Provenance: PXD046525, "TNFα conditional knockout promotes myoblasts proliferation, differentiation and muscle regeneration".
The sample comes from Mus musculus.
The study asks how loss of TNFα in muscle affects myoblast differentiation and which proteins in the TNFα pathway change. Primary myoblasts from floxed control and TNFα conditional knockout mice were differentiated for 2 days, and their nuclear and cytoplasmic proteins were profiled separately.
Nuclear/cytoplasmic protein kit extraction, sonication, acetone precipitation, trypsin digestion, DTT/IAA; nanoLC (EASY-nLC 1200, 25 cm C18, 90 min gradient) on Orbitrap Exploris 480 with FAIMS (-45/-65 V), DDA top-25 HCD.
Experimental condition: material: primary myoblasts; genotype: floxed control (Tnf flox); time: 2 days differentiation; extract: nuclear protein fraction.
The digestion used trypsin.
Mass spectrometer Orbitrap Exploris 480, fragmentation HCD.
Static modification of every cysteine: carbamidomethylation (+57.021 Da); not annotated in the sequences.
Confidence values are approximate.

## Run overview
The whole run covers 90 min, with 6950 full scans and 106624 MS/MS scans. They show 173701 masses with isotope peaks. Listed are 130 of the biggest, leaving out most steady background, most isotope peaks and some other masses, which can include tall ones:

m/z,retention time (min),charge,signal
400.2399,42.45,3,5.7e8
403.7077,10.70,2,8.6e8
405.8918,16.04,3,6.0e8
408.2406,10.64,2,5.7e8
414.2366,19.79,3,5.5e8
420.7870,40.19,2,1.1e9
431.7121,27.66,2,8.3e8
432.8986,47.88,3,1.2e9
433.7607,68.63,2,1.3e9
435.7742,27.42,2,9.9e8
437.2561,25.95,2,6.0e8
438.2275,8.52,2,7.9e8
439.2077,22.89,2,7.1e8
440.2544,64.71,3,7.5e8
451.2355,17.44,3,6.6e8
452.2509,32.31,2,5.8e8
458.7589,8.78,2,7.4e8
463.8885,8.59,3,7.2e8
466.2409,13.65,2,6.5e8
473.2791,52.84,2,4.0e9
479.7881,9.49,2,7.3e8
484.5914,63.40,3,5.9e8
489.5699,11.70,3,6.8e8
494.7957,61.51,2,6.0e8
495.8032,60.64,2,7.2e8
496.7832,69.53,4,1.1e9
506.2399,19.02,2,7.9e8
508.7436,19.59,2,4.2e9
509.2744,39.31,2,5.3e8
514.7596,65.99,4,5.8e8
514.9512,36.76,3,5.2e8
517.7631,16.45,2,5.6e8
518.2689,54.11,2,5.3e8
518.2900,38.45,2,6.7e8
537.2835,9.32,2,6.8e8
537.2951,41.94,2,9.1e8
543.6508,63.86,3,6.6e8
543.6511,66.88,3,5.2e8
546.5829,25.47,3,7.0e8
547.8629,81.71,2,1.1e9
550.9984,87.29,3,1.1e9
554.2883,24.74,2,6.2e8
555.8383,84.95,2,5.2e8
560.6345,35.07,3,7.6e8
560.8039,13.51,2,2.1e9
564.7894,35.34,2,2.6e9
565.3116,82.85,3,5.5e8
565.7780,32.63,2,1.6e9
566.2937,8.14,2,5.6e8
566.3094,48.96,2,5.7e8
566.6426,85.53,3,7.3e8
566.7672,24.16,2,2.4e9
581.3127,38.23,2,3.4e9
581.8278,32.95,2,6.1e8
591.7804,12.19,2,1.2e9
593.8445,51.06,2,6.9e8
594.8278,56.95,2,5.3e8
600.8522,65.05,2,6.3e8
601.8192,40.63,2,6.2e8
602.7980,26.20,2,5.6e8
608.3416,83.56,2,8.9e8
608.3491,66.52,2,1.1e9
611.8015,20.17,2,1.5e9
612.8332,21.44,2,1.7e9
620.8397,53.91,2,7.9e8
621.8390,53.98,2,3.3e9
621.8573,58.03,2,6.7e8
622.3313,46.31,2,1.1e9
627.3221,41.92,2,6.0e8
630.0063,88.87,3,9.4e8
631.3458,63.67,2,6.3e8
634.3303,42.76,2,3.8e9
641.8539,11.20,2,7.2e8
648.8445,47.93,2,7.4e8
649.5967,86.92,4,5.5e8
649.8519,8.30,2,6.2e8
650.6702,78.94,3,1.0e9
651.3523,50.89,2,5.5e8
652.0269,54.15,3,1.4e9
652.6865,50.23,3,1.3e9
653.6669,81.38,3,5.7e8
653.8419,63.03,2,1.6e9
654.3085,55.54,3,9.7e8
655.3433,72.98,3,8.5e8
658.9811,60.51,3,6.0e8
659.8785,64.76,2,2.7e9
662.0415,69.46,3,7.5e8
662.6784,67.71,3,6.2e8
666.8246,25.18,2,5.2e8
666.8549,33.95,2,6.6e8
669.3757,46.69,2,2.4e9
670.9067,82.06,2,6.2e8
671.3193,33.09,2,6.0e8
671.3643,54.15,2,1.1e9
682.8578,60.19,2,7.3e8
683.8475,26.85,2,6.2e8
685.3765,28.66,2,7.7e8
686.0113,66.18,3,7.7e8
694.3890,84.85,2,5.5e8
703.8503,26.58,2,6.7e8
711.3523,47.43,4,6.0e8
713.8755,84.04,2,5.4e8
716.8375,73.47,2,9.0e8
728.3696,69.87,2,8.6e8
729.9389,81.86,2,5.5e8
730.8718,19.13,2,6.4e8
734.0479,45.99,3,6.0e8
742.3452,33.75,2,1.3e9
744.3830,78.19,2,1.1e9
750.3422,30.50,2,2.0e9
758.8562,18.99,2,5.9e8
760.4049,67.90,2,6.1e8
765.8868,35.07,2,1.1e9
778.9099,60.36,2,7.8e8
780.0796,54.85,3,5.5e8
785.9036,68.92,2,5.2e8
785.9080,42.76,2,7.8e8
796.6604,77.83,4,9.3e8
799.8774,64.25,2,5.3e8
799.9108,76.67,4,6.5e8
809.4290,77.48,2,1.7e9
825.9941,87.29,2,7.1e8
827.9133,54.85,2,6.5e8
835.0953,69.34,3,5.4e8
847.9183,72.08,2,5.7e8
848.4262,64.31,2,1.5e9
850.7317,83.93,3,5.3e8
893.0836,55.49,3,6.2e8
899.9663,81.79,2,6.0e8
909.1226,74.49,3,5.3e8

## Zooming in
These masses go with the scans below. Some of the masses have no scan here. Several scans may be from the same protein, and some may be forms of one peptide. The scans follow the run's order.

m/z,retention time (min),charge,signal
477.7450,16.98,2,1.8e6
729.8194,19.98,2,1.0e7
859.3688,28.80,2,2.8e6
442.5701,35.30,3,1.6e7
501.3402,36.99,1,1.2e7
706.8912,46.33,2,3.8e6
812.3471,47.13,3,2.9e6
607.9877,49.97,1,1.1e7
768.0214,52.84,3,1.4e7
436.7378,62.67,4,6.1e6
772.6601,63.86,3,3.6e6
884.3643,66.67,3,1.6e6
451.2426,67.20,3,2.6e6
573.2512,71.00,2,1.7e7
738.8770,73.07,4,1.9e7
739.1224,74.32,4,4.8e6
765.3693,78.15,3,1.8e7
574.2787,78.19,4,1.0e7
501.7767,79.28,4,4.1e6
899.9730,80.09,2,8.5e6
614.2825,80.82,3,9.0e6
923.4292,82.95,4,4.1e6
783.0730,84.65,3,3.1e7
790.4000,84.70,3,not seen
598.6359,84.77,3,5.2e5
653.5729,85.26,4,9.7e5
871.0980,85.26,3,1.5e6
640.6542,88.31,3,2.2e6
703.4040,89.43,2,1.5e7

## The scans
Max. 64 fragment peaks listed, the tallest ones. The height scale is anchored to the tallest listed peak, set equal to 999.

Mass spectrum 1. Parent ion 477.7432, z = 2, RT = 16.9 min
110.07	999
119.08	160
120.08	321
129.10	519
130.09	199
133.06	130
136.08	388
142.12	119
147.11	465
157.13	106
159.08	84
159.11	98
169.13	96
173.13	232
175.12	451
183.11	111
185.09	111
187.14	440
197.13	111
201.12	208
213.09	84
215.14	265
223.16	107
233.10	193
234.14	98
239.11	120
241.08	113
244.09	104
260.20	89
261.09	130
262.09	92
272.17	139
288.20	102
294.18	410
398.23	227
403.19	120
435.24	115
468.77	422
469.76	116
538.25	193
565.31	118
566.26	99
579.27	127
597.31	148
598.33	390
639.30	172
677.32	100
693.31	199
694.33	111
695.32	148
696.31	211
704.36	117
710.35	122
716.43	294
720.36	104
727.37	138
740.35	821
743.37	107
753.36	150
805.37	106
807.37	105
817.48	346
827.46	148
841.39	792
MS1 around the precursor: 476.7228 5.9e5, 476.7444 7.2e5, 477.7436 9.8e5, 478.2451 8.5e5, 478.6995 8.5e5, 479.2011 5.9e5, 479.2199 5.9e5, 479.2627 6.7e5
Marked peaks: 147.11: y1 | 294.18: y2 | 538.25: y4 | 639.30: y5 | 740.35: y6 | 841.39: y7 | 215.14: b2 | 129.10: y1-H2O | 130.09: y1-NH3 | 197.13: b2-H2O | 187.14: a2 | 120.08: Imm-F
Sequence: ITTTEDFK (confidence 99%)

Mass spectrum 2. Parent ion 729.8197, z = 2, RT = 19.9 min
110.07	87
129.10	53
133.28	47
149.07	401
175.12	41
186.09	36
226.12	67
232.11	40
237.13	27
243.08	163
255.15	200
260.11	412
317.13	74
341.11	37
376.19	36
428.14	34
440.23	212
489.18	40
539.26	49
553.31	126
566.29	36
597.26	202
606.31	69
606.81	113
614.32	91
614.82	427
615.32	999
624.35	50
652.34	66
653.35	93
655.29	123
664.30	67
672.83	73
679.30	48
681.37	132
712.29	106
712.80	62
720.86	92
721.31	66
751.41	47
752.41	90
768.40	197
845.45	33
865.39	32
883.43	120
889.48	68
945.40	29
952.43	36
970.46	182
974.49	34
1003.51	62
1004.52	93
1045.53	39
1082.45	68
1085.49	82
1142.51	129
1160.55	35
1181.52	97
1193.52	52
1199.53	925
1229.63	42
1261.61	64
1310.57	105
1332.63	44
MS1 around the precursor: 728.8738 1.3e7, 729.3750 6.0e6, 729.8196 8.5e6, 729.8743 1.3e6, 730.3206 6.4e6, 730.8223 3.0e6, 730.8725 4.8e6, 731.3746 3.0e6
Marked peaks: 255.15: y2 | 440.23: y4 | 553.31: y5 | 624.35: y6 | 681.37: y7 | 768.40: y8 | 883.43: y9 | 970.46: y10 | 1085.49: y11 | 1142.51: y12 | 1199.53: y13 | 664.30: y14²⁺ | 260.11: b2 | 317.13: b3 | 489.18: b5 | 376.19: y8-NH3²⁺ | 1181.52: y13-H2O | 1310.57: y14-NH3 | 655.29: y14-H2O²⁺ | 243.08: b2-NH3 | 232.11: a2 | 186.09: internal-QG | 110.07: Imm-H
Sequence: MQGGDSDSGALGQHV (confidence 99%)

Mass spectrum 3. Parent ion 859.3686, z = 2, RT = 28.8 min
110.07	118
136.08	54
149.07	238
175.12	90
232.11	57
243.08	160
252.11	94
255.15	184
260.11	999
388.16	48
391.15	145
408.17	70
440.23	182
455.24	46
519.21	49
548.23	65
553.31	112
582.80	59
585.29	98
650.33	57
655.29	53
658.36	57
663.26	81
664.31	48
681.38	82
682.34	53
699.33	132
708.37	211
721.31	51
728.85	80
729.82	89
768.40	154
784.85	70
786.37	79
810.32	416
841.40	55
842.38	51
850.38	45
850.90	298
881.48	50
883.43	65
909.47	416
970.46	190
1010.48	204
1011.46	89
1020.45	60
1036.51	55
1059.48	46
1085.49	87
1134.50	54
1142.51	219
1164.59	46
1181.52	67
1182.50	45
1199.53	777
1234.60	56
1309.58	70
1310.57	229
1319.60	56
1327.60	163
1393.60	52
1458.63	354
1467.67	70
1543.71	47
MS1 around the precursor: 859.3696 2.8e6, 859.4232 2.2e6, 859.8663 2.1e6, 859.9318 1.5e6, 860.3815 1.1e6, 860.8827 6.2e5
Relative to scan 2, this peptide measures about 259.10 Da heavier. Shared peaks include that scan's y7, y8, y9, y10, y11, y12, y13 and y14²⁺.
Marked peaks: 255.15: y2 | 440.23: y4 | 553.31: y5 | 681.38: y7 | 768.40: y8 | 883.43: y9 | 970.46: y10 | 1085.49: y11 | 1142.51: y12 | 1199.53: y13 | 1327.60: y14 | 664.31: y14²⁺ | 1458.63: y15 | 729.82: y15²⁺ | 260.11: b2 | 391.15: b3 | 519.21: b4 | 1181.52: y13-H2O | 1182.50: y13-NH3 | 1309.58: y14-H2O | 1310.57: y14-NH3 | 655.29: y14-H2O²⁺ | 721.31: y15-NH3²⁺ | 784.85: y16-H2O²⁺ | 243.08: b2-NH3 | 232.11: a2 | 388.16: internal-QMQ | 110.07: Imm-H
Sequence: MQMQGGDSDSGALGQHV (confidence 99%)

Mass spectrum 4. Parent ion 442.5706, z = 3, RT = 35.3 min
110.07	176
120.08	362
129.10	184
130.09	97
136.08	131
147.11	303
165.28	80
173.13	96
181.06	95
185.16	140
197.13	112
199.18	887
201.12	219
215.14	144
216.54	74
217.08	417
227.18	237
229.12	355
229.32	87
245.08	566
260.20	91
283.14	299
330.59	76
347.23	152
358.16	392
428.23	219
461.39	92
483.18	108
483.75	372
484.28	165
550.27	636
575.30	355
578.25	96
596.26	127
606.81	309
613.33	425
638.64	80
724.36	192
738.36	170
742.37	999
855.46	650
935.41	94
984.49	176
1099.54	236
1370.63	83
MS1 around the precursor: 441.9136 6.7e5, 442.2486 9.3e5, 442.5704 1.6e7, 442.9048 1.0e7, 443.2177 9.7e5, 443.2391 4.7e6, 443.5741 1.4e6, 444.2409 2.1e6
Marked peaks: 147.11: y1 | 260.20: y2 | 347.23: y3 | 613.33: y5 | 742.37: y6 | 855.46: y7 | 428.23: y7²⁺ | 1099.54: y9 | 550.27: y9²⁺ | 606.81: y10²⁺ | 227.18: b2 | 129.10: y1-H2O | 130.09: y1-NH3 | 724.36: y6-H2O | 483.75: y8-H2O²⁺ | 199.18: a2 | 173.13: internal-SI-CO | 201.12: internal-SI | 217.08: internal-DE-CO | 229.12: internal-LD | 245.08: internal-DE | 358.16: internal-LDE | 483.18: internal-EEHS | 110.07: Imm-H
Sequence: ILDEIEEHSIK (confidence 99%)

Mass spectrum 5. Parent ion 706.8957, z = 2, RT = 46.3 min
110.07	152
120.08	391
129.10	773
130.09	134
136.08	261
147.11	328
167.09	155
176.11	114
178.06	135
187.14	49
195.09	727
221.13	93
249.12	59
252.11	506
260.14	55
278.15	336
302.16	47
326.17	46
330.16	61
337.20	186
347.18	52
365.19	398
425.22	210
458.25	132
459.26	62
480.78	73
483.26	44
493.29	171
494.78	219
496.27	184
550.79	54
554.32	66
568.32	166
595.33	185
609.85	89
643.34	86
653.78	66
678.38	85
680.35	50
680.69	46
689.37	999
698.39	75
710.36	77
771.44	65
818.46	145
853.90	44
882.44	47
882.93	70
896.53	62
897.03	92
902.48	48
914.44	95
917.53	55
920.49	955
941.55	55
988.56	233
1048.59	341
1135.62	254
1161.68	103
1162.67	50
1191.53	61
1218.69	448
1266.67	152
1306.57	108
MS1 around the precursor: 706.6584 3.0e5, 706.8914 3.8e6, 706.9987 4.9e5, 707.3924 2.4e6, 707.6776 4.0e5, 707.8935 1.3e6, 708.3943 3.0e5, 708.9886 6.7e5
Marked peaks: 147.11: y1 | 278.15: y2 | 425.22: y3 | 496.27: y4 | 595.33: y5 | 710.36: y6 | 920.49: y8 | 1048.59: y9 | 1161.68: y10 | 1218.69: y11 | 609.85: y11²⁺ | 678.38: y12²⁺ | 195.09: b2 | 252.11: b3 | 365.19: b4 | 493.29: b5 | 818.46: b8 | 917.53: b9 | 459.26: b9²⁺ | 988.56: b10 | 494.78: b10²⁺ | 1135.62: b11 | 568.32: b11²⁺ | 1266.67: b12 | 129.10: y1-H2O | 130.09: y1-NH3 | 260.14: y2-H2O | 902.48: y8-H2O | 347.18: b4-H2O | 167.09: a2 | 337.20: a4 | 326.17: internal-PLD | 643.34: internal-PLDVAF | 110.07: Imm-H | 120.08: Imm-F
Sequence: GHGLKPLDVAFMK (confidence 90%)

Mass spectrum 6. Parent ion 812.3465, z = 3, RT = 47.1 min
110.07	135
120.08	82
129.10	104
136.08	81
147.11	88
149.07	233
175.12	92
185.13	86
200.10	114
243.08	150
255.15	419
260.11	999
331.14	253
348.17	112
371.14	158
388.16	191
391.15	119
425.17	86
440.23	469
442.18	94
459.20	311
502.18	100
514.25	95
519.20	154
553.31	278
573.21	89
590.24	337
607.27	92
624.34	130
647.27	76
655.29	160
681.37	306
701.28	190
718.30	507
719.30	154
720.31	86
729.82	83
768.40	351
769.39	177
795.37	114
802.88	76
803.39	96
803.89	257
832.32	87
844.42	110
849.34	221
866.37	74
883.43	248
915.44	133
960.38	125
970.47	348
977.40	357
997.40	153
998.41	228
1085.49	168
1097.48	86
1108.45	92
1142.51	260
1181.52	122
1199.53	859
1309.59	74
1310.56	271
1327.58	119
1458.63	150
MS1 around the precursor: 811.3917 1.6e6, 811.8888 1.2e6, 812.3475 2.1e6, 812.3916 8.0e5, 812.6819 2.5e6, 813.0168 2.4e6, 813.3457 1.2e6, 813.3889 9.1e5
Against scan 3, this peptide measures about 717.30 Da heavier. Shared peaks include that scan's y9, y10, y11, y12, y13, y14, y15 and y15²⁺. Moved by the same mass: that scan's b3 to 1108.45 (b9 here).
Marked peaks: 255.15: y2 | 440.23: y4 | 553.31: y5 | 624.34: y6 | 681.37: y7 | 768.40: y8 | 883.43: y9 | 970.47: y10 | 1085.49: y11 | 1142.51: y12 | 1199.53: y13 | 1327.58: y14 | 1458.63: y15 | 729.82: y15²⁺ | 260.11: b2 | 331.14: b3 | 459.20: b4 | 590.24: b5 | 718.30: b6 | 849.34: b7 | 977.40: b8 | 1108.45: b9 | 1181.52: y13-H2O | 1309.59: y14-H2O | 1310.56: y14-NH3 | 655.29: y14-H2O²⁺ | 243.08: b2-NH3 | 442.18: b4-NH3 | 573.21: b5-NH3 | 701.28: b6-NH3 | 832.32: b7-NH3 | 960.38: b8-NH3 | 185.13: internal-AL | 200.10: internal-QA | 388.16: internal-QMQ | 391.15: internal-MQM | 519.20: internal-QMQM | 110.07: Imm-H
Sequence: MQAQMQMQMQGGDSDSGALGQHV (confidence 99%)

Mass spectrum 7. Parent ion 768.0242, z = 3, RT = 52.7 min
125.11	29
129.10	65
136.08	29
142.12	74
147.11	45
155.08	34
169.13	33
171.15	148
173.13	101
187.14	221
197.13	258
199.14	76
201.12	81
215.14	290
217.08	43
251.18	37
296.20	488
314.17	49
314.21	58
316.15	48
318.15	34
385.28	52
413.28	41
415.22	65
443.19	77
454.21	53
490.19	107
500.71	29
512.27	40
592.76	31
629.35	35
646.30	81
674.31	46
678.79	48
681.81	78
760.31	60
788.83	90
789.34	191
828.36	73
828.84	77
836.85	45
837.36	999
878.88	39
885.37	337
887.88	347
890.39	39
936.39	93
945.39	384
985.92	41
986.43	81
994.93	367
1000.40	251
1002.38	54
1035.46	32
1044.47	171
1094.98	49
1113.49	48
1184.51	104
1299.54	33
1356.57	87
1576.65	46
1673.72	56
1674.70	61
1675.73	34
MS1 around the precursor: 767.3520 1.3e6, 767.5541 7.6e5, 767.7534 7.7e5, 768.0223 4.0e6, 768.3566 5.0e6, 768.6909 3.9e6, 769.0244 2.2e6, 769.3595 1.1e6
Marked peaks: 147.11: y1 | 454.21: y3 | 885.37: y6 | 443.19: y6²⁺ | 1000.40: y7 | 500.71: y7²⁺ | 1113.49: y8 | 1184.51: y9 | 592.76: y9²⁺ | 1299.54: y10 | 1356.57: y11 | 678.79: y11²⁺ | 760.31: y12²⁺ | 1576.65: y13 | 788.83: y13²⁺ | 1673.72: y14 | 837.36: y14²⁺ | 887.88: y15²⁺ | 945.39: y16²⁺ | 994.93: y17²⁺ | 1044.47: y18²⁺ | 1094.98: y19²⁺ | 215.14: b2 | 314.21: b3 | 413.28: b4 | 629.35: b6 | 129.10: y1-H2O | 828.36: y14-H2O²⁺ | 828.84: y14-NH3²⁺ | 878.88: y15-H2O²⁺ | 936.39: y16-H2O²⁺ | 985.92: y17-H2O²⁺ | 986.43: y17-NH3²⁺ | 1035.46: y18-H2O²⁺ | 197.13: b2-H2O | 296.20: b3-H2O | 187.14: a2 | 385.28: a4 | 155.08: internal-PG | 171.15: internal-VV-CO | 173.13: internal-TV-CO | 199.14: internal-VV | 201.12: internal-TV | 217.08: internal-DT | 314.17: internal-VVD | 316.15: internal-VDT | 318.15: internal-PGY | 415.22: internal-TVVD | 490.19: internal-PGYGD | 136.08: Imm-Y
Sequence: LTVVDTPGYGDAIN[Deamidated]CRDCFK (confidence 99%)

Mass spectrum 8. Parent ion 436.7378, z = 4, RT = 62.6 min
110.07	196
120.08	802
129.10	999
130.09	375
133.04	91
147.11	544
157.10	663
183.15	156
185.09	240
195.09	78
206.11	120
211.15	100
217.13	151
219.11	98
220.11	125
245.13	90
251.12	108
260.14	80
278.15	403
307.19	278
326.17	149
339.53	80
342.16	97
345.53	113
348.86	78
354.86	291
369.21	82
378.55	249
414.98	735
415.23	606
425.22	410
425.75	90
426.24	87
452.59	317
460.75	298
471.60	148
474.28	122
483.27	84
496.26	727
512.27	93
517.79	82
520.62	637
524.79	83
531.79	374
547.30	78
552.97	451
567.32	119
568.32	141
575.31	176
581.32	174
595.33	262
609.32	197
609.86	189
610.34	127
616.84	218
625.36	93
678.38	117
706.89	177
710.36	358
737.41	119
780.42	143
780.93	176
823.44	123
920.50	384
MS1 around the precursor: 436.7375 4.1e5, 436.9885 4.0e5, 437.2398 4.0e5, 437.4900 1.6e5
Compared with scan 5, the neutral mass is about 331.15 Da heavier. Recurring here: scan 5's y2, y3, y4, y5, y6, y8, y11²⁺ and y12²⁺.
Marked peaks: 147.11: y1 | 278.15: y2 | 425.22: y3 | 496.26: y4 | 595.33: y5 | 710.36: y6 | 823.44: y7 | 920.50: y8 | 460.75: y8²⁺ | 524.79: y9²⁺ | 609.86: y11²⁺ | 678.38: y12²⁺ | 452.59: y12³⁺ | 706.89: y13²⁺ | 471.60: y13³⁺ | 780.42: y14²⁺ | 520.62: y14³⁺ | 552.97: y15³⁺ | 414.98: y15⁴⁺ | 185.09: b2 | 517.79: b10²⁺ | 345.53: b10³⁺ | 575.31: b11²⁺ | 129.10: y1-H2O | 130.09: y1-NH3 | 260.14: y2-H2O | 157.10: a2 | 183.15: internal-PL-CO | 195.09: internal-GH | 211.15: internal-PL | 217.13: internal-PF-CO | 219.11: internal-AF | 245.13: internal-PF | 326.17: internal-PLD | 342.16: internal-FGH | 609.32: internal-PFGHGL | 110.07: Imm-H | 120.08: Imm-F | 415.23: y15⁴⁺+i | 780.93: y14²⁺+i
Sequence: SPFGHGLKPLDVAFMK (confidence 99%)

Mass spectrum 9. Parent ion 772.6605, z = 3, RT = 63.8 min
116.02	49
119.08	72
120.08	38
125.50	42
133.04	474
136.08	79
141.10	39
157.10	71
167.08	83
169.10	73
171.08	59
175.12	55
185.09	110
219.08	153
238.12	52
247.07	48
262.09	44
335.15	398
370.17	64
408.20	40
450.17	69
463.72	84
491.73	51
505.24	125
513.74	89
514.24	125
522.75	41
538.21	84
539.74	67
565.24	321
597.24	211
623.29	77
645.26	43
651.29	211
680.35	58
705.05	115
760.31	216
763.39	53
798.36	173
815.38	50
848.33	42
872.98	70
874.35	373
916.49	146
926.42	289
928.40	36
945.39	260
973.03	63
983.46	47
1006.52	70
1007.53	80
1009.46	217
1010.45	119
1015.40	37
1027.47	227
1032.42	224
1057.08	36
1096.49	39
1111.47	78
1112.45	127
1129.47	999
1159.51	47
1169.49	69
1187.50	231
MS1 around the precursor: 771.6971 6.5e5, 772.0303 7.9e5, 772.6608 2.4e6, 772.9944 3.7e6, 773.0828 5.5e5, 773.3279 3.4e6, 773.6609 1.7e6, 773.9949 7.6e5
Marked peaks: 175.12: y1 | 335.15: y2 | 450.17: y3 | 597.24: y4 | 760.31: y5 | 874.35: y6 | 945.39: y7 | 1032.42: y8 | 1129.47: y9 | 565.24: y9²⁺ | 645.26: y10²⁺ | 247.07: b2 | 538.21: b5 | 651.29: b6 | 798.36: b7 | 926.42: b8 | 463.72: b8²⁺ | 1027.47: b9 | 514.24: b9²⁺ | 1187.50: b10 | 1015.40: y8-NH3 | 1111.47: y9-H2O | 1112.45: y9-NH3 | 1009.46: b9-H2O | 1010.45: b9-NH3 | 505.24: b9-H2O²⁺ | 1169.49: b10-H2O | 219.08: a2 | 623.29: a6 | 157.10: internal-PS-CO | 167.08: internal-PS-H2O | 185.09: internal-PS | 262.09: internal-TC | 370.17: internal-PSAN | 120.08: Imm-F | 133.04: Imm-C(cam) | 136.08: Imm-Y
Sequence: DMGPHIFQTCPSANYFDCR (confidence 99%)

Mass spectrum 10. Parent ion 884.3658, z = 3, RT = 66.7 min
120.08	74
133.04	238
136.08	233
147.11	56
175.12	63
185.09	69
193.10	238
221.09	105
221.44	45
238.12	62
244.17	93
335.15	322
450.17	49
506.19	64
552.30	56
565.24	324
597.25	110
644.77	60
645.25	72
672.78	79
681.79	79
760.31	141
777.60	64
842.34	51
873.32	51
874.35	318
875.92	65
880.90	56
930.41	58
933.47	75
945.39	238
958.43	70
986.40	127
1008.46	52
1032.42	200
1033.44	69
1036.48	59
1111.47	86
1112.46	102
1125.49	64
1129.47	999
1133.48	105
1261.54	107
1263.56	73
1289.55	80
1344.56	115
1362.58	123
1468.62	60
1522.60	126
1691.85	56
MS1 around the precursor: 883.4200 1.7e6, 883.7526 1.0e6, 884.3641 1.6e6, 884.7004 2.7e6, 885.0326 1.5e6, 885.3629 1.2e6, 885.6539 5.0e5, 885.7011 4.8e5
Relative to scan 9, this peptide measures about 335.12 Da heavier. Recurring here: that scan's y4, y5, y6, y7, y8, y9, y9²⁺ and y10²⁺. Moved by the same mass: that scan's b5 to 873.32 (b8 here), b6 to 986.40 (b9 here), b7 to 1133.48 (b10 here), b8 to 1261.54 (b11 here), b9 to 1362.58 (b12 here).
Marked peaks: 175.12: y1 | 335.15: y2 | 450.17: y3 | 597.25: y4 | 760.31: y5 | 874.35: y6 | 945.39: y7 | 1032.42: y8 | 1129.47: y9 | 565.24: y9²⁺ | 645.25: y10²⁺ | 958.43: y15²⁺ | 221.09: b2 | 873.32: b8 | 986.40: b9 | 1133.48: b10 | 1261.54: b11 | 1362.58: b12 | 681.79: b12²⁺ | 1522.60: b13 | 1111.47: y9-H2O | 1112.46: y9-NH3 | 880.90: y14-H2O²⁺ | 1344.56: b12-H2O | 672.78: b12-H2O²⁺ | 193.10: a2 | 185.09: internal-PS | 120.08: Imm-F | 133.04: Imm-C(cam) | 136.08: Imm-Y
Sequence: GYDDMGPHIFQTCPSANYFDCR (confidence 99%)

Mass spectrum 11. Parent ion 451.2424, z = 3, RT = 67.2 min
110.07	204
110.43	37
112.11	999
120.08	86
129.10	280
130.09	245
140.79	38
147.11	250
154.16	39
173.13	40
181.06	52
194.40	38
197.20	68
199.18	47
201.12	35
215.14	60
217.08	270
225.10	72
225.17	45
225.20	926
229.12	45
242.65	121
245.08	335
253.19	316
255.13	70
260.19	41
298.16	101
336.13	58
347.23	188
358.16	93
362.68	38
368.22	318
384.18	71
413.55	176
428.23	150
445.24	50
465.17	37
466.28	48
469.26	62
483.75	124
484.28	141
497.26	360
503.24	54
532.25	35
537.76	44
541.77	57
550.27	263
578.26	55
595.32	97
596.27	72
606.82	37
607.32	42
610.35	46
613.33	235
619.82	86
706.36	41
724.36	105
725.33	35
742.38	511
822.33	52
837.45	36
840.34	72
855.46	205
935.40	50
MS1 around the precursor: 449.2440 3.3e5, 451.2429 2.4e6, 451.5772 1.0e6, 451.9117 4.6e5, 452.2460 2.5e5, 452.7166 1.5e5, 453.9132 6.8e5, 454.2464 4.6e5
Relative to scan 4, this peptide measures about 26.02 Da heavier. Recurring here: that scan's y1, y2, y3, y5, y6, y7, y7²⁺ and y9²⁺. Moved by the same mass: that scan's b2 to 253.19.
Marked peaks: 147.11: y1 | 260.19: y2 | 347.23: y3 | 484.28: y4 | 242.65: y4²⁺ | 613.33: y5 | 742.38: y6 | 855.46: y7 | 428.23: y7²⁺ | 550.27: y9²⁺ | 253.19: b2 | 368.22: b3 | 497.26: b4 | 610.35: b5 | 503.24: b8²⁺ | 129.10: y1-H2O | 130.09: y1-NH3 | 466.28: y4-H2O | 595.32: y5-H2O | 298.16: y5-H2O²⁺ | 724.36: y6-H2O | 362.68: y6-H2O²⁺ | 837.45: y7-H2O | 483.75: y8-H2O²⁺ | 537.76: b9-H2O²⁺ | 112.11: a1 | 225.20: a2 | 469.26: a4 | 445.24: p-H2O³⁺ | 173.13: internal-SI-CO | 201.12: internal-SI | 217.08: internal-DE-CO | 225.10: internal-HS | 229.12: internal-LD | 245.08: internal-DE | 358.16: internal-LDE | 110.07: Imm-H
Sequence: [Delta:H(2)C(2)]-ILDEIEEHSIK (confidence 90%)

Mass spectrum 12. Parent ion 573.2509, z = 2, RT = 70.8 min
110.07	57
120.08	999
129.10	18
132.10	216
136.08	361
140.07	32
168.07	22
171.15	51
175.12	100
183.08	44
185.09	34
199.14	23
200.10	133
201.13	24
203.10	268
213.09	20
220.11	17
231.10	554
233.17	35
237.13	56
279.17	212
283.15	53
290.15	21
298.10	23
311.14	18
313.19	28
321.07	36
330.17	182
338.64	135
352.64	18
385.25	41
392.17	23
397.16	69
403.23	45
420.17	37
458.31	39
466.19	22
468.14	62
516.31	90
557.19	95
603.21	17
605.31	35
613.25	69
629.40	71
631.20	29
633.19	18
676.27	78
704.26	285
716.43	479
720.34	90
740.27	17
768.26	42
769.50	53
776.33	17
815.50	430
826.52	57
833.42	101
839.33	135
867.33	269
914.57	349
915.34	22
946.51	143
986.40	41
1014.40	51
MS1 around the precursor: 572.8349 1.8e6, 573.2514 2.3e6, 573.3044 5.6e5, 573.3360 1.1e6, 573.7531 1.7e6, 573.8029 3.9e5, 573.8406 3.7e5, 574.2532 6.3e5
Marked peaks: 132.10: y1 | 279.17: y2 | 237.13: b2 | 397.16: b3 | 557.19: b4 | 704.26: b5 | 352.64: b5²⁺ | 867.33: b6 | 1014.40: b7 | 676.27: a5 | 839.33: a6 | 986.40: a7 | 468.14: internal-CCF | 631.20: internal-CCFY | 110.07: Imm-H | 120.08: Imm-F | 136.08: Imm-Y
Sequence: VHCCFYFI (confidence 98%)

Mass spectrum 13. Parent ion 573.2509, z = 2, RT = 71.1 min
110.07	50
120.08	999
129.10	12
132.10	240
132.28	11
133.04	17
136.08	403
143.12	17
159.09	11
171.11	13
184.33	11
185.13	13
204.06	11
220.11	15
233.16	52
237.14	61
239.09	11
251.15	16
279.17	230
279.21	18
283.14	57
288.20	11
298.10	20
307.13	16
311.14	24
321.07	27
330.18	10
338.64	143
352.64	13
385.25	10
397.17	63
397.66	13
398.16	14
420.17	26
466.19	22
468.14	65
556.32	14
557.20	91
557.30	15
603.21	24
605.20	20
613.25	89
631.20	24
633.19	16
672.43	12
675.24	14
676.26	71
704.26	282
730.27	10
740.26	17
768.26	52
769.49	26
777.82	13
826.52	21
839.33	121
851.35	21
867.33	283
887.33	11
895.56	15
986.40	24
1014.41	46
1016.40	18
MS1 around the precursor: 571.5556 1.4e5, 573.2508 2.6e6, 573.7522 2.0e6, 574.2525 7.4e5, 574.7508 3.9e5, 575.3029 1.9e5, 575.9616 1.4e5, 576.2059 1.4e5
The same precursor as scan 12 and at about the same time. Shared peaks include that scan's b3, b4, b5, b5²⁺, b6, b7, y1 and y2.
Marked peaks: 132.10: y1 | 279.17: y2 | 237.14: b2 | 397.17: b3 | 557.20: b4 | 704.26: b5 | 352.64: b5²⁺ | 867.33: b6 | 1014.41: b7 | 839.33: a6 | 986.40: a7 | 283.14: internal-FY-CO | 298.10: internal-HC | 311.14: internal-FY | 321.07: internal-CC | 468.14: internal-CCF | 631.20: internal-CCFY | 110.07: Imm-H | 120.08: Imm-F | 133.04: Imm-C(cam) | 136.08: Imm-Y
Sequence: VHCCFYFI (confidence 98%)

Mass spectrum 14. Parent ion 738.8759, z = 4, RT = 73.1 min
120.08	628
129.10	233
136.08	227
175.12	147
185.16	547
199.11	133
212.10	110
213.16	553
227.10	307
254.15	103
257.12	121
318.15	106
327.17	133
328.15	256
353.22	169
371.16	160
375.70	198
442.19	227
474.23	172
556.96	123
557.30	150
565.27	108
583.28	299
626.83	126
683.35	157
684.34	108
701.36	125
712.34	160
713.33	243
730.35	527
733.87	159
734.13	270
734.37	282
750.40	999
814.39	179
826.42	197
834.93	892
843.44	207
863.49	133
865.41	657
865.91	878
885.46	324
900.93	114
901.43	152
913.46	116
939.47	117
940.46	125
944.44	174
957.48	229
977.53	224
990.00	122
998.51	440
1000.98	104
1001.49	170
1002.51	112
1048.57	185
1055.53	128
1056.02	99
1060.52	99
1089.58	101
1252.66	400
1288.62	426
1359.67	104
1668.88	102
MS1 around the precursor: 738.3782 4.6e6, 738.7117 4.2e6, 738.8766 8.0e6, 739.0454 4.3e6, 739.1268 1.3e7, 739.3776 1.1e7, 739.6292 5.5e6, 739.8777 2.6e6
Marked peaks: 175.12: y1 | 750.40: y6 | 375.70: y6²⁺ | 863.49: y7 | 977.53: y8 | 1048.57: y9 | 1252.66: y11 | 626.83: y11²⁺ | 1668.88: y15 | 834.93: y15²⁺ | 556.96: y15³⁺ | 885.46: y16²⁺ | 998.51: y18²⁺ | 1055.53: y19²⁺ | 257.12: b2 | 583.28: b5 | 730.35: b6 | 843.44: b7 | 957.48: b8 | 990.00: y18-NH3²⁺ | 565.27: b5-H2O | 712.34: b6-H2O | 713.33: b6-NH3 | 939.47: b8-H2O | 734.37: p-H2O⁴⁺ | 199.11: internal-PT | 212.10: internal-NP | 227.10: internal-PE | 318.15: internal-PGY | 327.17: internal-QPT | 328.15: internal-PET | 442.19: internal-NPET | 474.23: internal-PTQF | 701.36: internal-PTQFIN | 120.08: Imm-F | 136.08: Imm-Y | 557.30: y15³⁺+i | 940.46: b8-H2O+i
Sequence: QQPTQFINPETPGYVGFANLPNQVHR (confidence 99%)

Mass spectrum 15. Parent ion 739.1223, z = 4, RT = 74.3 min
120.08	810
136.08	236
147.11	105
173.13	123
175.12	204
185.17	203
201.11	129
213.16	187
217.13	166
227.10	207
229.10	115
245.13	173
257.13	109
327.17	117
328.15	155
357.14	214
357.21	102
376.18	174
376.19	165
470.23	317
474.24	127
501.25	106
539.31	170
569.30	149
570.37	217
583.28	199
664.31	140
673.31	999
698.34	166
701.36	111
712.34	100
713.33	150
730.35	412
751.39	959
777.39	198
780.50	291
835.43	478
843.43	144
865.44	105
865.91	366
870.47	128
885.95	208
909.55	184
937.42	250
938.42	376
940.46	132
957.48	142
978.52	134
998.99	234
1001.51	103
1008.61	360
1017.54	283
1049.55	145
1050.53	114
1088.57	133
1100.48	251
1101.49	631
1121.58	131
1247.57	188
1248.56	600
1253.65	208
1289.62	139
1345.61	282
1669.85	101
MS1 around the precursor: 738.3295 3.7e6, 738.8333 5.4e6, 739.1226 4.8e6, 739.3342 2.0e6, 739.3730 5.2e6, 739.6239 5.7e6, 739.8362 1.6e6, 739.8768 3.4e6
Compared with scan 14, this peptide measures about 0.99 Da heavier. The peaks in common include that scan's b2, b5, b6, b7, b8 and y1. Moved by the same mass: scan 14's y6 to 751.39, y8 to 978.52, y9 to 1049.55, y11 to 1253.65, y15 to 1669.85.
Marked peaks: 175.12: y1 | 539.31: y4 | 751.39: y6 | 978.52: y8 | 1049.55: y9 | 1253.65: y11 | 1669.85: y15 | 835.43: y15²⁺ | 885.95: y16²⁺ | 998.99: y18²⁺ | 257.13: b2 | 583.28: b5 | 730.35: b6 | 843.43: b7 | 957.48: b8 | 712.34: b6-H2O | 713.33: b6-NH3 | 940.46: b8-NH3 | 327.17: internal-QPT | 328.15: internal-PET | 474.24: internal-PTQF | 701.36: internal-PTQFIN | 120.08: Imm-F | 136.08: Imm-Y
Sequence: QQPTQFINPETPGYVGFANLPN[Deamidated]QVHR (confidence 95%)

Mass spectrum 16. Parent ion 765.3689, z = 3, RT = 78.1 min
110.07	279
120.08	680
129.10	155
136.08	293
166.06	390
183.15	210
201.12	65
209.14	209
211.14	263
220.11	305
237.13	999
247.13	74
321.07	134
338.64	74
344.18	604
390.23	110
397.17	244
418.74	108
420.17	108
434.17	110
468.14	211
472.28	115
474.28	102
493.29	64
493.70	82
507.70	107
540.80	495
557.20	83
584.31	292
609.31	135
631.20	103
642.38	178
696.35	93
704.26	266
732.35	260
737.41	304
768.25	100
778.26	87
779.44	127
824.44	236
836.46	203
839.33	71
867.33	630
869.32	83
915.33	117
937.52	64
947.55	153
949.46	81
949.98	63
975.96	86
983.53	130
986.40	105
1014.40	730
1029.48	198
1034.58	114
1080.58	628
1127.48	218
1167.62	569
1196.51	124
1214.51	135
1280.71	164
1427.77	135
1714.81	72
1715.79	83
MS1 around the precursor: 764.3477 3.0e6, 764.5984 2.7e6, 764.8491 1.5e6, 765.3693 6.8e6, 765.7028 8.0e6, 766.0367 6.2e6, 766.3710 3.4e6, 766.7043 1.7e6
Against scan 12, the neutral mass is about 1148.60 Da heavier. The peaks in common include that scan's b2, b3, b4, b5, b6 and b7. Shifted by that mass: that scan's y1 to 1280.71 (y12 here), y2 to 1427.77 (y13 here).
Marked peaks: 247.13: y2 | 344.18: y3 | 472.28: y4 | 642.38: y6 | 779.44: y7 | 390.23: y7²⁺ | 836.46: y8 | 418.74: y8²⁺ | 983.53: y9 | 1080.58: y10 | 540.80: y10²⁺ | 1167.62: y11 | 584.31: y11²⁺ | 1280.71: y12 | 1427.77: y13 | 949.46: y16²⁺ | 1029.48: y17²⁺ | 732.35: y18³⁺ | 237.13: b2 | 397.17: b3 | 557.20: b4 | 704.26: b5 | 867.33: b6 | 434.17: b6²⁺ | 1014.40: b7 | 507.70: b7²⁺ | 1127.48: b8 | 1214.51: b9 | 975.96: b16²⁺ | 1196.51: b9-H2O | 209.14: a2 | 839.33: a6 | 986.40: a7 | 183.15: internal-PL-CO | 201.12: internal-IS | 211.14: internal-PL | 321.07: internal-CC | 468.14: internal-CCF | 609.31: internal-PFGHGL | 631.20: internal-CCFY | 110.07: Imm-H | 120.08: Imm-F | 136.08: Imm-Y
Sequence: VHCCFYFISPFGHGLKPLD (confidence 99%)

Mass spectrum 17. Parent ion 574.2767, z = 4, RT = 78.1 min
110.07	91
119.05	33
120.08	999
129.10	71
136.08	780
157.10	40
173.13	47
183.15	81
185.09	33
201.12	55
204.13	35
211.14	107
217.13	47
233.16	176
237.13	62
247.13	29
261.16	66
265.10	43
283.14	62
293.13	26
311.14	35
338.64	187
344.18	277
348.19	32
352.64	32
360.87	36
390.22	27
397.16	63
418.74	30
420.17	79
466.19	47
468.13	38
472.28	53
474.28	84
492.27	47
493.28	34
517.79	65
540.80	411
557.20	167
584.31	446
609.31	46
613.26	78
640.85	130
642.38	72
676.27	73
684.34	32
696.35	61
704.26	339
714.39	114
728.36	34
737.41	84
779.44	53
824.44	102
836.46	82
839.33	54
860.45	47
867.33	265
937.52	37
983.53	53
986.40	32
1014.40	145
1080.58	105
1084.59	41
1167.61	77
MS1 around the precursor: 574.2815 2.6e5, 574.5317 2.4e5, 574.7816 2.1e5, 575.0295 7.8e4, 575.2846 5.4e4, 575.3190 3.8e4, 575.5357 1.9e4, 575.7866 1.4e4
Same neutral mass as scan 16, at another charge and at about the same time. The peaks in common include scan 16's y7²⁺, y8, y8²⁺, y9, y10, y10²⁺, y11 and y11²⁺.
Marked peaks: 247.13: y2 | 344.18: y3 | 472.28: y4 | 642.38: y6 | 779.44: y7 | 390.22: y7²⁺ | 836.46: y8 | 418.74: y8²⁺ | 983.53: y9 | 492.27: y9²⁺ | 1080.58: y10 | 540.80: y10²⁺ | 360.87: y10³⁺ | 1167.61: y11 | 584.31: y11²⁺ | 640.85: y12²⁺ | 714.39: y13²⁺ | 237.13: b2 | 397.16: b3 | 557.20: b4 | 704.26: b5 | 352.64: b5²⁺ | 867.33: b6 | 1014.40: b7 | 860.45: y15-H2O²⁺ | 676.27: a5 | 839.33: a6 | 986.40: a7 | 157.10: internal-SP-CO | 173.13: internal-IS-CO | 183.15: internal-PL-CO | 185.09: internal-SP | 201.12: internal-IS | 211.14: internal-PL | 233.16: internal-FI-CO | 261.16: internal-FI | 283.14: internal-FY-CO | 311.14: internal-FY | 348.19: internal-FIS | 468.13: internal-CCF | 609.31: internal-PFGHGL | 110.07: Imm-H | 120.08: Imm-F | 136.08: Imm-Y
Sequence: VHCCFYFISPFGHGLKPLD (confidence 99%)

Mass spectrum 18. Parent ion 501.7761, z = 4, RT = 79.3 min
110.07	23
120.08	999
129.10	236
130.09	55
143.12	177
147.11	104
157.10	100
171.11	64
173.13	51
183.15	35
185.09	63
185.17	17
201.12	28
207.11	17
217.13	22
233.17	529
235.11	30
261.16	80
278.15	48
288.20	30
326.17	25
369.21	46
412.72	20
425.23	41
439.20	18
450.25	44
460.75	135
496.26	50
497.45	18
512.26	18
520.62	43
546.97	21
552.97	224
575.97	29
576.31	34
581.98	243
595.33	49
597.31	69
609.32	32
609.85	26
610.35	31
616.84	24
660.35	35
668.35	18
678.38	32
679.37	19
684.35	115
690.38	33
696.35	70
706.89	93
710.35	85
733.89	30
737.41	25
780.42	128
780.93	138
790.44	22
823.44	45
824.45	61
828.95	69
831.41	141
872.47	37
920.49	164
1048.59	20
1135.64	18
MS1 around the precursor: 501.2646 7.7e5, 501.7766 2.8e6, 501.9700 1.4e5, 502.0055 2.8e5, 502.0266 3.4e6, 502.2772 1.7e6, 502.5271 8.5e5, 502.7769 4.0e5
Relative to scan 8, the neutral mass is about 260.15 Da heavier. The peaks in common include scan 8's y8, y8²⁺, y11²⁺, y12²⁺, y13²⁺, y14²⁺, y14³⁺ and y15³⁺.
Marked peaks: 147.11: y1 | 278.15: y2 | 425.23: y3 | 496.26: y4 | 595.33: y5 | 710.35: y6 | 823.44: y7 | 920.49: y8 | 460.75: y8²⁺ | 1048.59: y9 | 609.85: y11²⁺ | 678.38: y12²⁺ | 706.89: y13²⁺ | 780.42: y14²⁺ | 520.62: y14³⁺ | 828.95: y15²⁺ | 552.97: y15³⁺ | 872.47: y16²⁺ | 581.98: y16³⁺ | 261.16: b2 | 790.44: b15²⁺ | 576.31: b16³⁺ | 129.10: y1-H2O | 130.09: y1-NH3 | 233.17: a2 | 143.12: internal-GL-CO | 157.10: internal-SP-CO | 171.11: internal-GL | 173.13: internal-IS-CO | 185.09: internal-SP | 201.12: internal-IS | 326.17: internal-PLD | 609.32: internal-PFGHGL | 110.07: Imm-H | 120.08: Imm-F | 610.35: y11²⁺+i | 780.93: y14²⁺+i
Sequence: FISPFGHGLKPLDVAFMK (confidence 99%)

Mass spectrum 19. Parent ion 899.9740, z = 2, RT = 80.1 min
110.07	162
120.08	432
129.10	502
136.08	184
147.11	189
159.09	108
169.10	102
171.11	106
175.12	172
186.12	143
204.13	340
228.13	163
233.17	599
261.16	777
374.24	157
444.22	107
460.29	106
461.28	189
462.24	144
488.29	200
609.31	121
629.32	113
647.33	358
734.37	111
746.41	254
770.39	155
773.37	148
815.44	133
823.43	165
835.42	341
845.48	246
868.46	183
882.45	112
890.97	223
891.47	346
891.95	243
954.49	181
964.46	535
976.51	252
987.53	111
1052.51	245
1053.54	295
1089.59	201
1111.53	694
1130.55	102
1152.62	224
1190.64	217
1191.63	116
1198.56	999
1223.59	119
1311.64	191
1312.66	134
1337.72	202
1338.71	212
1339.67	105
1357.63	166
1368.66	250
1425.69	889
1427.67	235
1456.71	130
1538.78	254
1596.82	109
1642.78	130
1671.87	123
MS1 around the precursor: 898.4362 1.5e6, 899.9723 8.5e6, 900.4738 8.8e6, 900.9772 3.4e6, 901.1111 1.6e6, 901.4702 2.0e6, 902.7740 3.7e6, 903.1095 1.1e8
Marked peaks: 147.11: y1 | 204.13: y2 | 374.24: y4 | 461.28: y5 | 647.33: y7 | 746.41: y8 | 845.48: y9 | 976.51: y10 | 1089.59: y11 | 1190.64: y12 | 1337.72: y13 | 186.12: b2 | 462.24: b4 | 609.31: b5 | 823.43: b7 | 954.49: b8 | 1053.54: b9 | 1152.62: b10 | 1425.69: b13 | 129.10: y1-H2O | 629.32: y7-H2O | 1596.82: y15-NH3 | 169.10: b2-NH3 | 444.22: b4-H2O | 1191.63: b11-H2O | 890.97: p-H2O²⁺ | 891.47: p-NH3²⁺ | 171.11: internal-GL | 228.13: internal-GLG | 120.08: Imm-F | 1338.71: y13+i
Sequence: KGFEFTLMVVGESGLGK (confidence 98%)

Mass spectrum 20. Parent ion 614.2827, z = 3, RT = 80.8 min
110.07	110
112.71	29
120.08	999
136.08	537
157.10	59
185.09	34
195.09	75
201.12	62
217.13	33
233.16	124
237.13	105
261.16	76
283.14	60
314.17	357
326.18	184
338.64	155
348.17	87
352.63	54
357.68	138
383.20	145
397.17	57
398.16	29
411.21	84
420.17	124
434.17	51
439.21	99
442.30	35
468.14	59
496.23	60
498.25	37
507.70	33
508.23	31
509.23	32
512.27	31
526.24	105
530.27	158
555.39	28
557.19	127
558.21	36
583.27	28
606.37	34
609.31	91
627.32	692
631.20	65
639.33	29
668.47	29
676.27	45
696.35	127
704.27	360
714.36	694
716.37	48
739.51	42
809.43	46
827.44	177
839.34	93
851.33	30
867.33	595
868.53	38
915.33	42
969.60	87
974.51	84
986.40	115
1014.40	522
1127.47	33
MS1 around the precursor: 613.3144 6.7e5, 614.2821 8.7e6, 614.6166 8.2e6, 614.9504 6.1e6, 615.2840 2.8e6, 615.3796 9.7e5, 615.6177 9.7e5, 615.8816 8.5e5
Compared with scan 17, the neutral mass is about 453.25 Da lighter. The peaks in common include that scan's b2, b3, b4, b5, b5²⁺, b6 and b7. Shifted by that mass, divided by the ion's charge: scan 17's y8 to 383.20 (y4 here), y9 to 530.27 (y5 here), y10 to 627.32 (y6 here), y10²⁺ to 314.17 (y6²⁺ here), y11 to 714.36 (y7 here).
Marked peaks: 326.18: y3 | 383.20: y4 | 530.27: y5 | 627.32: y6 | 314.17: y6²⁺ | 714.36: y7 | 357.68: y7²⁺ | 827.44: y8 | 974.51: y9 | 237.13: b2 | 397.17: b3 | 557.19: b4 | 704.27: b5 | 352.63: b5²⁺ | 867.33: b6 | 434.17: b6²⁺ | 1014.40: b7 | 507.70: b7²⁺ | 1127.47: b8 | 696.35: y7-H2O | 809.43: y8-H2O | 676.27: a5 | 986.40: a7 | 157.10: internal-SP-CO | 185.09: internal-SP | 195.09: internal-GH | 201.12: internal-IS | 233.16: internal-FI-CO | 261.16: internal-FI | 468.14: internal-CCF | 496.23: internal-PFGHG | 631.20: internal-CCFY | 110.07: Imm-H | 120.08: Imm-F | 136.08: Imm-Y
Sequence: VHCCFYFISPFGHGL (confidence 99%)

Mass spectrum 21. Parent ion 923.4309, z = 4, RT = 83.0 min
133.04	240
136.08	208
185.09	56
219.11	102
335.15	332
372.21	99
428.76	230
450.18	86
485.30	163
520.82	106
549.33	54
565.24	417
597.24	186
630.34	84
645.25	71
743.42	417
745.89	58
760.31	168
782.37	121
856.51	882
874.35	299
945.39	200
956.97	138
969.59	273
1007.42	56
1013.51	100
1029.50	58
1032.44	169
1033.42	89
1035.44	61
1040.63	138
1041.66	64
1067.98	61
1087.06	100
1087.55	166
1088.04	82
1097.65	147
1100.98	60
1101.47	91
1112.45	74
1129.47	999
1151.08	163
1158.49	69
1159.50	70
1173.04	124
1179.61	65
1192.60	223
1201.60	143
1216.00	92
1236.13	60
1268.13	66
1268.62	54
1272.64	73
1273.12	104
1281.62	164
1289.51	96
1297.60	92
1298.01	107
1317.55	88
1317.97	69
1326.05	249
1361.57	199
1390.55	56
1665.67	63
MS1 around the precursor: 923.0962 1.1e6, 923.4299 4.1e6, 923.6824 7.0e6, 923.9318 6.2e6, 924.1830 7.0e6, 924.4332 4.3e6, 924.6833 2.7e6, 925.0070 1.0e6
Against scan 10, this peptide measures about 1039.62 Da heavier. Recurring here: scan 10's y3, y4, y5, y6, y7, y9, y9²⁺ and y10²⁺. Shifted by that mass, divided by the ion's charge: scan 10's b12²⁺ to 1201.60 (b22²⁺ here).
Marked peaks: 335.15: y2 | 450.18: y3 | 597.24: y4 | 760.31: y5 | 874.35: y6 | 945.39: y7 | 1129.47: y9 | 565.24: y9²⁺ | 1289.51: y10 | 645.25: y10²⁺ | 1390.55: y11 | 1665.67: y13 | 1035.44: y17²⁺ | 1100.98: y18²⁺ | 1158.49: y19²⁺ | 1216.00: y20²⁺ | 1326.05: y22²⁺ | 1361.57: y23²⁺ | 630.34: b6 | 743.42: b7 | 372.21: b7²⁺ | 856.51: b8 | 428.76: b8²⁺ | 969.59: b9 | 485.30: b9²⁺ | 1040.63: b10 | 520.82: b10²⁺ | 1097.65: b11 | 549.33: b11²⁺ | 745.89: b14²⁺ | 956.97: b18²⁺ | 1013.51: b19²⁺ | 1087.06: b20²⁺ | 1151.08: b21²⁺ | 1201.60: b22²⁺ | 1281.62: b23²⁺ | 1112.45: y9-NH3 | 1192.60: b22-H2O²⁺ | 1273.12: b23-NH3²⁺ | 185.09: internal-PS | 133.04: Imm-C(cam) | 136.08: Imm-Y | 1087.55: b20²⁺+i
Sequence: RPYGVGLLIAGYDDMGPHIFQTCPSANYFDCR (confidence 99%)

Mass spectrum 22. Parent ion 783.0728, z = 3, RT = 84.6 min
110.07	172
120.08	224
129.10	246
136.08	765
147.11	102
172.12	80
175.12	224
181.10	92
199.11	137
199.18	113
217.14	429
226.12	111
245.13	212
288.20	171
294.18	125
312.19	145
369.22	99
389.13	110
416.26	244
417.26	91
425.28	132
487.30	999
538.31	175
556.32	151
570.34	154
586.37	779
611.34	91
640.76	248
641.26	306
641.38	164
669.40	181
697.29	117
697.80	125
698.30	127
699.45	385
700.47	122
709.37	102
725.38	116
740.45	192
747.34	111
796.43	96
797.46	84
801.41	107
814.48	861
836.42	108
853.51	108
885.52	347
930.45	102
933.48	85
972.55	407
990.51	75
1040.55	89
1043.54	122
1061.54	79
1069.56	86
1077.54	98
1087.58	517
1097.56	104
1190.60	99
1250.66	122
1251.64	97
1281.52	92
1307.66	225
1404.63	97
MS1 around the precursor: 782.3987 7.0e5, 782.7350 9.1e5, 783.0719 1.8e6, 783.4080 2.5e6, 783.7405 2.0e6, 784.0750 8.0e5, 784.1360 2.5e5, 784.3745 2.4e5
Marked peaks: 175.12: y1 | 288.20: y2 | 416.26: y3 | 487.30: y4 | 586.37: y5 | 699.45: y6 | 814.48: y7 | 885.52: y8 | 972.55: y9 | 1087.58: y10 | 1250.66: y11 | 1307.66: y12 | 245.13: b2 | 556.32: b5 | 669.40: b6 | 740.45: b7 | 1040.55: b10 | 1097.56: b11 | 797.46: y7-NH3 | 1069.56: y10-H2O | 1043.54: y20-NH3²⁺ | 538.31: b5-H2O | 217.14: a2 | 181.10: internal-PT-H2O | 199.11: internal-PT | 294.18: internal-LPT-H2O | 312.19: internal-LPT | 389.13: internal-DSAD | 611.34: internal-PTIIAD | 136.08: Imm-Y
Sequence: MLPTIIADNAGYDSADLVAQLR (confidence 99%)
Looks chimeric with: NDFFLEGPFMPPR (2+, m/z 783.87): 369.22: y3 | 801.41: y7 | 930.45: y8 | 1190.60: y10

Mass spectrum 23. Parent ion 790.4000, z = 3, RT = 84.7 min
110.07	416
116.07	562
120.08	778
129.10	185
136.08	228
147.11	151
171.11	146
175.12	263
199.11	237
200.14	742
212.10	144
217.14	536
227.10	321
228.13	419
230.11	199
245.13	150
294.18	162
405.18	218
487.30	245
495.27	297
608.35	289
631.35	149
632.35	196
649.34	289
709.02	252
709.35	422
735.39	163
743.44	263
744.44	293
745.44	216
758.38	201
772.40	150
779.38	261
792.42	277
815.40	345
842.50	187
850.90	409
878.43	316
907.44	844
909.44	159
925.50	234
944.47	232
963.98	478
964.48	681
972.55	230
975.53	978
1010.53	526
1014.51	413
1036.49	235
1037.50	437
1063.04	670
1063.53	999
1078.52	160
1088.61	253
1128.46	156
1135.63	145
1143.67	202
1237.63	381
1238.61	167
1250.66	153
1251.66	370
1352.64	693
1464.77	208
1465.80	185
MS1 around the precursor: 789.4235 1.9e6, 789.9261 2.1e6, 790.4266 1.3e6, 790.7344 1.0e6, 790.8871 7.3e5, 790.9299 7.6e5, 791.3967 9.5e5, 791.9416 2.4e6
Marked peaks: 175.12: y1 | 487.30: y4 | 972.55: y9 | 1250.66: y11 | 850.90: y16²⁺ | 907.44: y17²⁺ | 963.98: y18²⁺ | 1014.51: y19²⁺ | 1063.04: y20²⁺ | 709.02: y20³⁺ | 245.13: b2 | 217.14: a2 | 136.08: Imm-Y | 709.35: y20³⁺+i | 964.48: y18²⁺+i
Sequence: MLPTIIADNAGYDSADLVAQLR with a sodium ion in place of a proton (+21.982 Da) (unlocalised) (confidence 40%)

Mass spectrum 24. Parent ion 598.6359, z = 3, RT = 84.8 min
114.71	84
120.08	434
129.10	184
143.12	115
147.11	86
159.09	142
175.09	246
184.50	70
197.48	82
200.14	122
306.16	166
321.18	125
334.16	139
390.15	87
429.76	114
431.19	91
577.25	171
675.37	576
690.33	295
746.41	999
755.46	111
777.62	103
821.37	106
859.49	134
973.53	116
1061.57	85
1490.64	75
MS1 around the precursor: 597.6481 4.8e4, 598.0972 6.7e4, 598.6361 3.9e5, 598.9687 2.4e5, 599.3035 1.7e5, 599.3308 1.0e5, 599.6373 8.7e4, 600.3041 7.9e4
Marked peaks: 147.11: y1 | 321.18: y3 | 675.37: y7 | 746.41: y8 | 859.49: y9 | 973.53: y10 | 334.16: b2 | 577.25: b4 | 690.33: b5 | 821.37: b6 | 129.10: y1-H2O | 306.16: a2 | 120.08: Imm-F | 159.09: Imm-W
Sequence: FWQDLMNIAGT[Dehydrated]TLSSK (confidence 45%); alternatively FWQDLMNIAGTT[Dehydrated]LSSK (confidence 45%)
These differ only in where the modification sits.

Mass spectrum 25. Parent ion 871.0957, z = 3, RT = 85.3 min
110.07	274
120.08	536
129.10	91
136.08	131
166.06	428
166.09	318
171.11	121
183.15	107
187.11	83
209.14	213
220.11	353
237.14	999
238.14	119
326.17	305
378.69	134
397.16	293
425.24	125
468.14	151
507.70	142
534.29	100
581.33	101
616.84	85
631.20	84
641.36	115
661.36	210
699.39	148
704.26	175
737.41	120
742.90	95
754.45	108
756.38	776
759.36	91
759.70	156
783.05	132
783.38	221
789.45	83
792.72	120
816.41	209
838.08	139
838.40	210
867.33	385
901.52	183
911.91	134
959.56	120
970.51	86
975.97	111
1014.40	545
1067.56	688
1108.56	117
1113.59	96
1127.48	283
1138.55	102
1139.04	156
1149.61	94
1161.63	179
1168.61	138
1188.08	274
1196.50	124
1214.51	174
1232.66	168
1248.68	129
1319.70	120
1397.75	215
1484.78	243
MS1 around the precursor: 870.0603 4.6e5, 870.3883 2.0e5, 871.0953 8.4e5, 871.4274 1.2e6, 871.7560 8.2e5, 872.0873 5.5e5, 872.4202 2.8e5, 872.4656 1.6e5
Compared with scan 16, the neutral mass is about 317.18 Da heavier. The peaks in common include scan 16's b3, b5, b6, b7, b7²⁺, b8, b9 and b16²⁺. Shifted by that mass, divided by the ion's charge: that scan's y3 to 661.36 (y6 here), y4 to 789.45 (y7 here), y6 to 959.56 (y9 here), y10 to 1397.75 (y13 here), y10²⁺ to 699.39 (y13²⁺ here).
Marked peaks: 166.09: y1 | 661.36: y6 | 789.45: y7 | 959.56: y9 | 1397.75: y13 | 699.39: y13²⁺ | 1484.78: y14 | 742.90: y14²⁺ | 237.14: b2 | 397.16: b3 | 704.26: b5 | 867.33: b6 | 1014.40: b7 | 507.70: b7²⁺ | 1127.48: b8 | 1214.51: b9 | 911.91: b15²⁺ | 975.97: b16²⁺ | 1138.55: b19²⁺ | 1188.08: b20²⁺ | 1196.50: b9-H2O | 209.14: a2 | 171.11: internal-GL | 326.17: internal-PLD | 425.24: internal-PLDV | 468.14: internal-CCF | 631.20: internal-CCFY | 110.07: Imm-H | 120.08: Imm-F | 136.08: Imm-Y | 1139.04: b19²⁺+i
Sequence: VHCCFYFISPFGHGLKPLDVAF (confidence 99%)

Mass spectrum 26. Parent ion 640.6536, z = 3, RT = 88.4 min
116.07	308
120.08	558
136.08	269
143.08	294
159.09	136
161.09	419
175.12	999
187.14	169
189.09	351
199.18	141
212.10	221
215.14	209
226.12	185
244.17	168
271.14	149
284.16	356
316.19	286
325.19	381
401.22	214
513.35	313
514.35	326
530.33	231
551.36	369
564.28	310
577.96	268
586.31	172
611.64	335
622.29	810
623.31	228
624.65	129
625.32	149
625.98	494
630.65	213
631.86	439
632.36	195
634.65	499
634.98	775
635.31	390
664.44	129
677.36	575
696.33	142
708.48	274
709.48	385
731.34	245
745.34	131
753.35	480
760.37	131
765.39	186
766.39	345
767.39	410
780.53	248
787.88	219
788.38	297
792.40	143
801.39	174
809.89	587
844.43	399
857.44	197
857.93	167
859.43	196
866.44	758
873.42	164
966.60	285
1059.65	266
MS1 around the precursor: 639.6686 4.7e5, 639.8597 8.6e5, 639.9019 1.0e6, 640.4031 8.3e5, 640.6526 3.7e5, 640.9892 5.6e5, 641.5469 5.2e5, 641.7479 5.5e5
Marked peaks: 175.12: y1 | 401.22: y3 | 564.28: y4 | 677.36: y5 | 696.33: y11²⁺ | 753.35: y12²⁺ | 809.89: y13²⁺ | 866.44: y14²⁺ | 577.96: y14³⁺ | 189.09: b2 | 801.39: y13-NH3²⁺ | 284.16: b3-H2O | 161.09: a2 | 634.65: p-H2O³⁺ | 634.98: p-NH3³⁺ | 120.08: Imm-F | 136.08: Imm-Y
Sequence: STLINSLFLTDLYPER with a calcium ion in place of two protons (+37.947 Da); the site is not settled (confidence 90%)

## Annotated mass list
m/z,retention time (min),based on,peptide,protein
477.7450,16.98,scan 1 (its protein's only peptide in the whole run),ITTTEDFK,Setd2 (rests on one peptide)
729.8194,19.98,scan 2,MQGGDSDSGALGQHV,Septin2
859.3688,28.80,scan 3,MQMQGGDSDSGALGQHV,Septin2
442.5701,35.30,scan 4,ILDEIEEHSIK,Septin2
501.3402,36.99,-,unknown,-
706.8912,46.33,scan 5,GHGLKPLDVAFMK,Septin2
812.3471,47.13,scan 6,MQAQMQMQMQGGDSDSGALGQHV,Septin2
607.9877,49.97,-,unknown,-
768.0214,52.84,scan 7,LTVVDTPGYGDAIN[Deamidated]CRDCFK,Septin2
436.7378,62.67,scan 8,SPFGHGLKPLDVAFMK,Septin2
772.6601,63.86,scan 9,DMGPHIFQTCPSANYFDCR,Psma1
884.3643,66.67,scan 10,GYDDMGPHIFQTCPSANYFDCR,Psma1
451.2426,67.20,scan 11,[Delta:H(2)C(2)]-ILDEIEEHSIK,Septin2
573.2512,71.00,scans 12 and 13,VHCCFYFI,Septin2
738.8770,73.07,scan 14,QQPTQFINPETPGYVGFANLPNQVHR,Septin2
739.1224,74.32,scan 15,QQPTQFINPETPGYVGFANLPN[Deamidated]QVHR,Septin2
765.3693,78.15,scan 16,VHCCFYFISPFGHGLKPLD,Septin2
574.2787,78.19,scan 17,VHCCFYFISPFGHGLKPLD,Septin2
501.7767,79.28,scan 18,FISPFGHGLKPLDVAFMK,Septin2
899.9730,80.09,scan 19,KGFEFTLMVVGESGLGK,Septin2
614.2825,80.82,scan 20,VHCCFYFISPFGHGL,Septin2
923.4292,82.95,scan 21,RPYGVGLLIAGYDDMGPHIFQTCPSANYFDCR,Psma1
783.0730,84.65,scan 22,MLPTIIADNAGYDSADLVAQLR,Cct2
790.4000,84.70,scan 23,"MLPTIIADNAGYDSADLVAQLR, carrying a sodium ion in place of a proton (+21.982 Da) at an undetermined site (only a guess)","Cct2, if the peptide is right"
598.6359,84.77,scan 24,FWQDLMNIAGT[Dehydrated]TLSSK (site uncertain),Cct2
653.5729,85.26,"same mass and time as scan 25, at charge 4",VHCCFYFISPFGHGLKPLDVAF,Septin2
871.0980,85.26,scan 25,VHCCFYFISPFGHGLKPLDVAF,Septin2
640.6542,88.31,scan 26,"STLINSLFLTDLYPER, carrying a calcium ion in place of two protons (+37.947 Da) at an undetermined site",Septin2
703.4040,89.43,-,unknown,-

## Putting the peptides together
- Scans 2, 3, 4, 5, 6, 7, 8, 11, 12, 13, 14, 15, 16, 17, 18, 19, 20, 25 and 26: 15 peptides of Septin-2 (Septin2, P42208). These scans cover residues 4-29, 34-66, 97-116, 146-169, 199-209 and 339-361 of its 361 residues.
- Scans 9, 10 and 21: 3 peptides of Proteasome subunit alpha type-1 (Psma1, Q9R1P4). These scans cover residues 126-157 of its 263 residues.
- Scans 22 and 24: 2 peptides of T-complex protein 1 subunit beta (Cct2, P80314). These scans cover residues 155-170 and 445-466 of its 535 residues. Scan 23 may belong here too.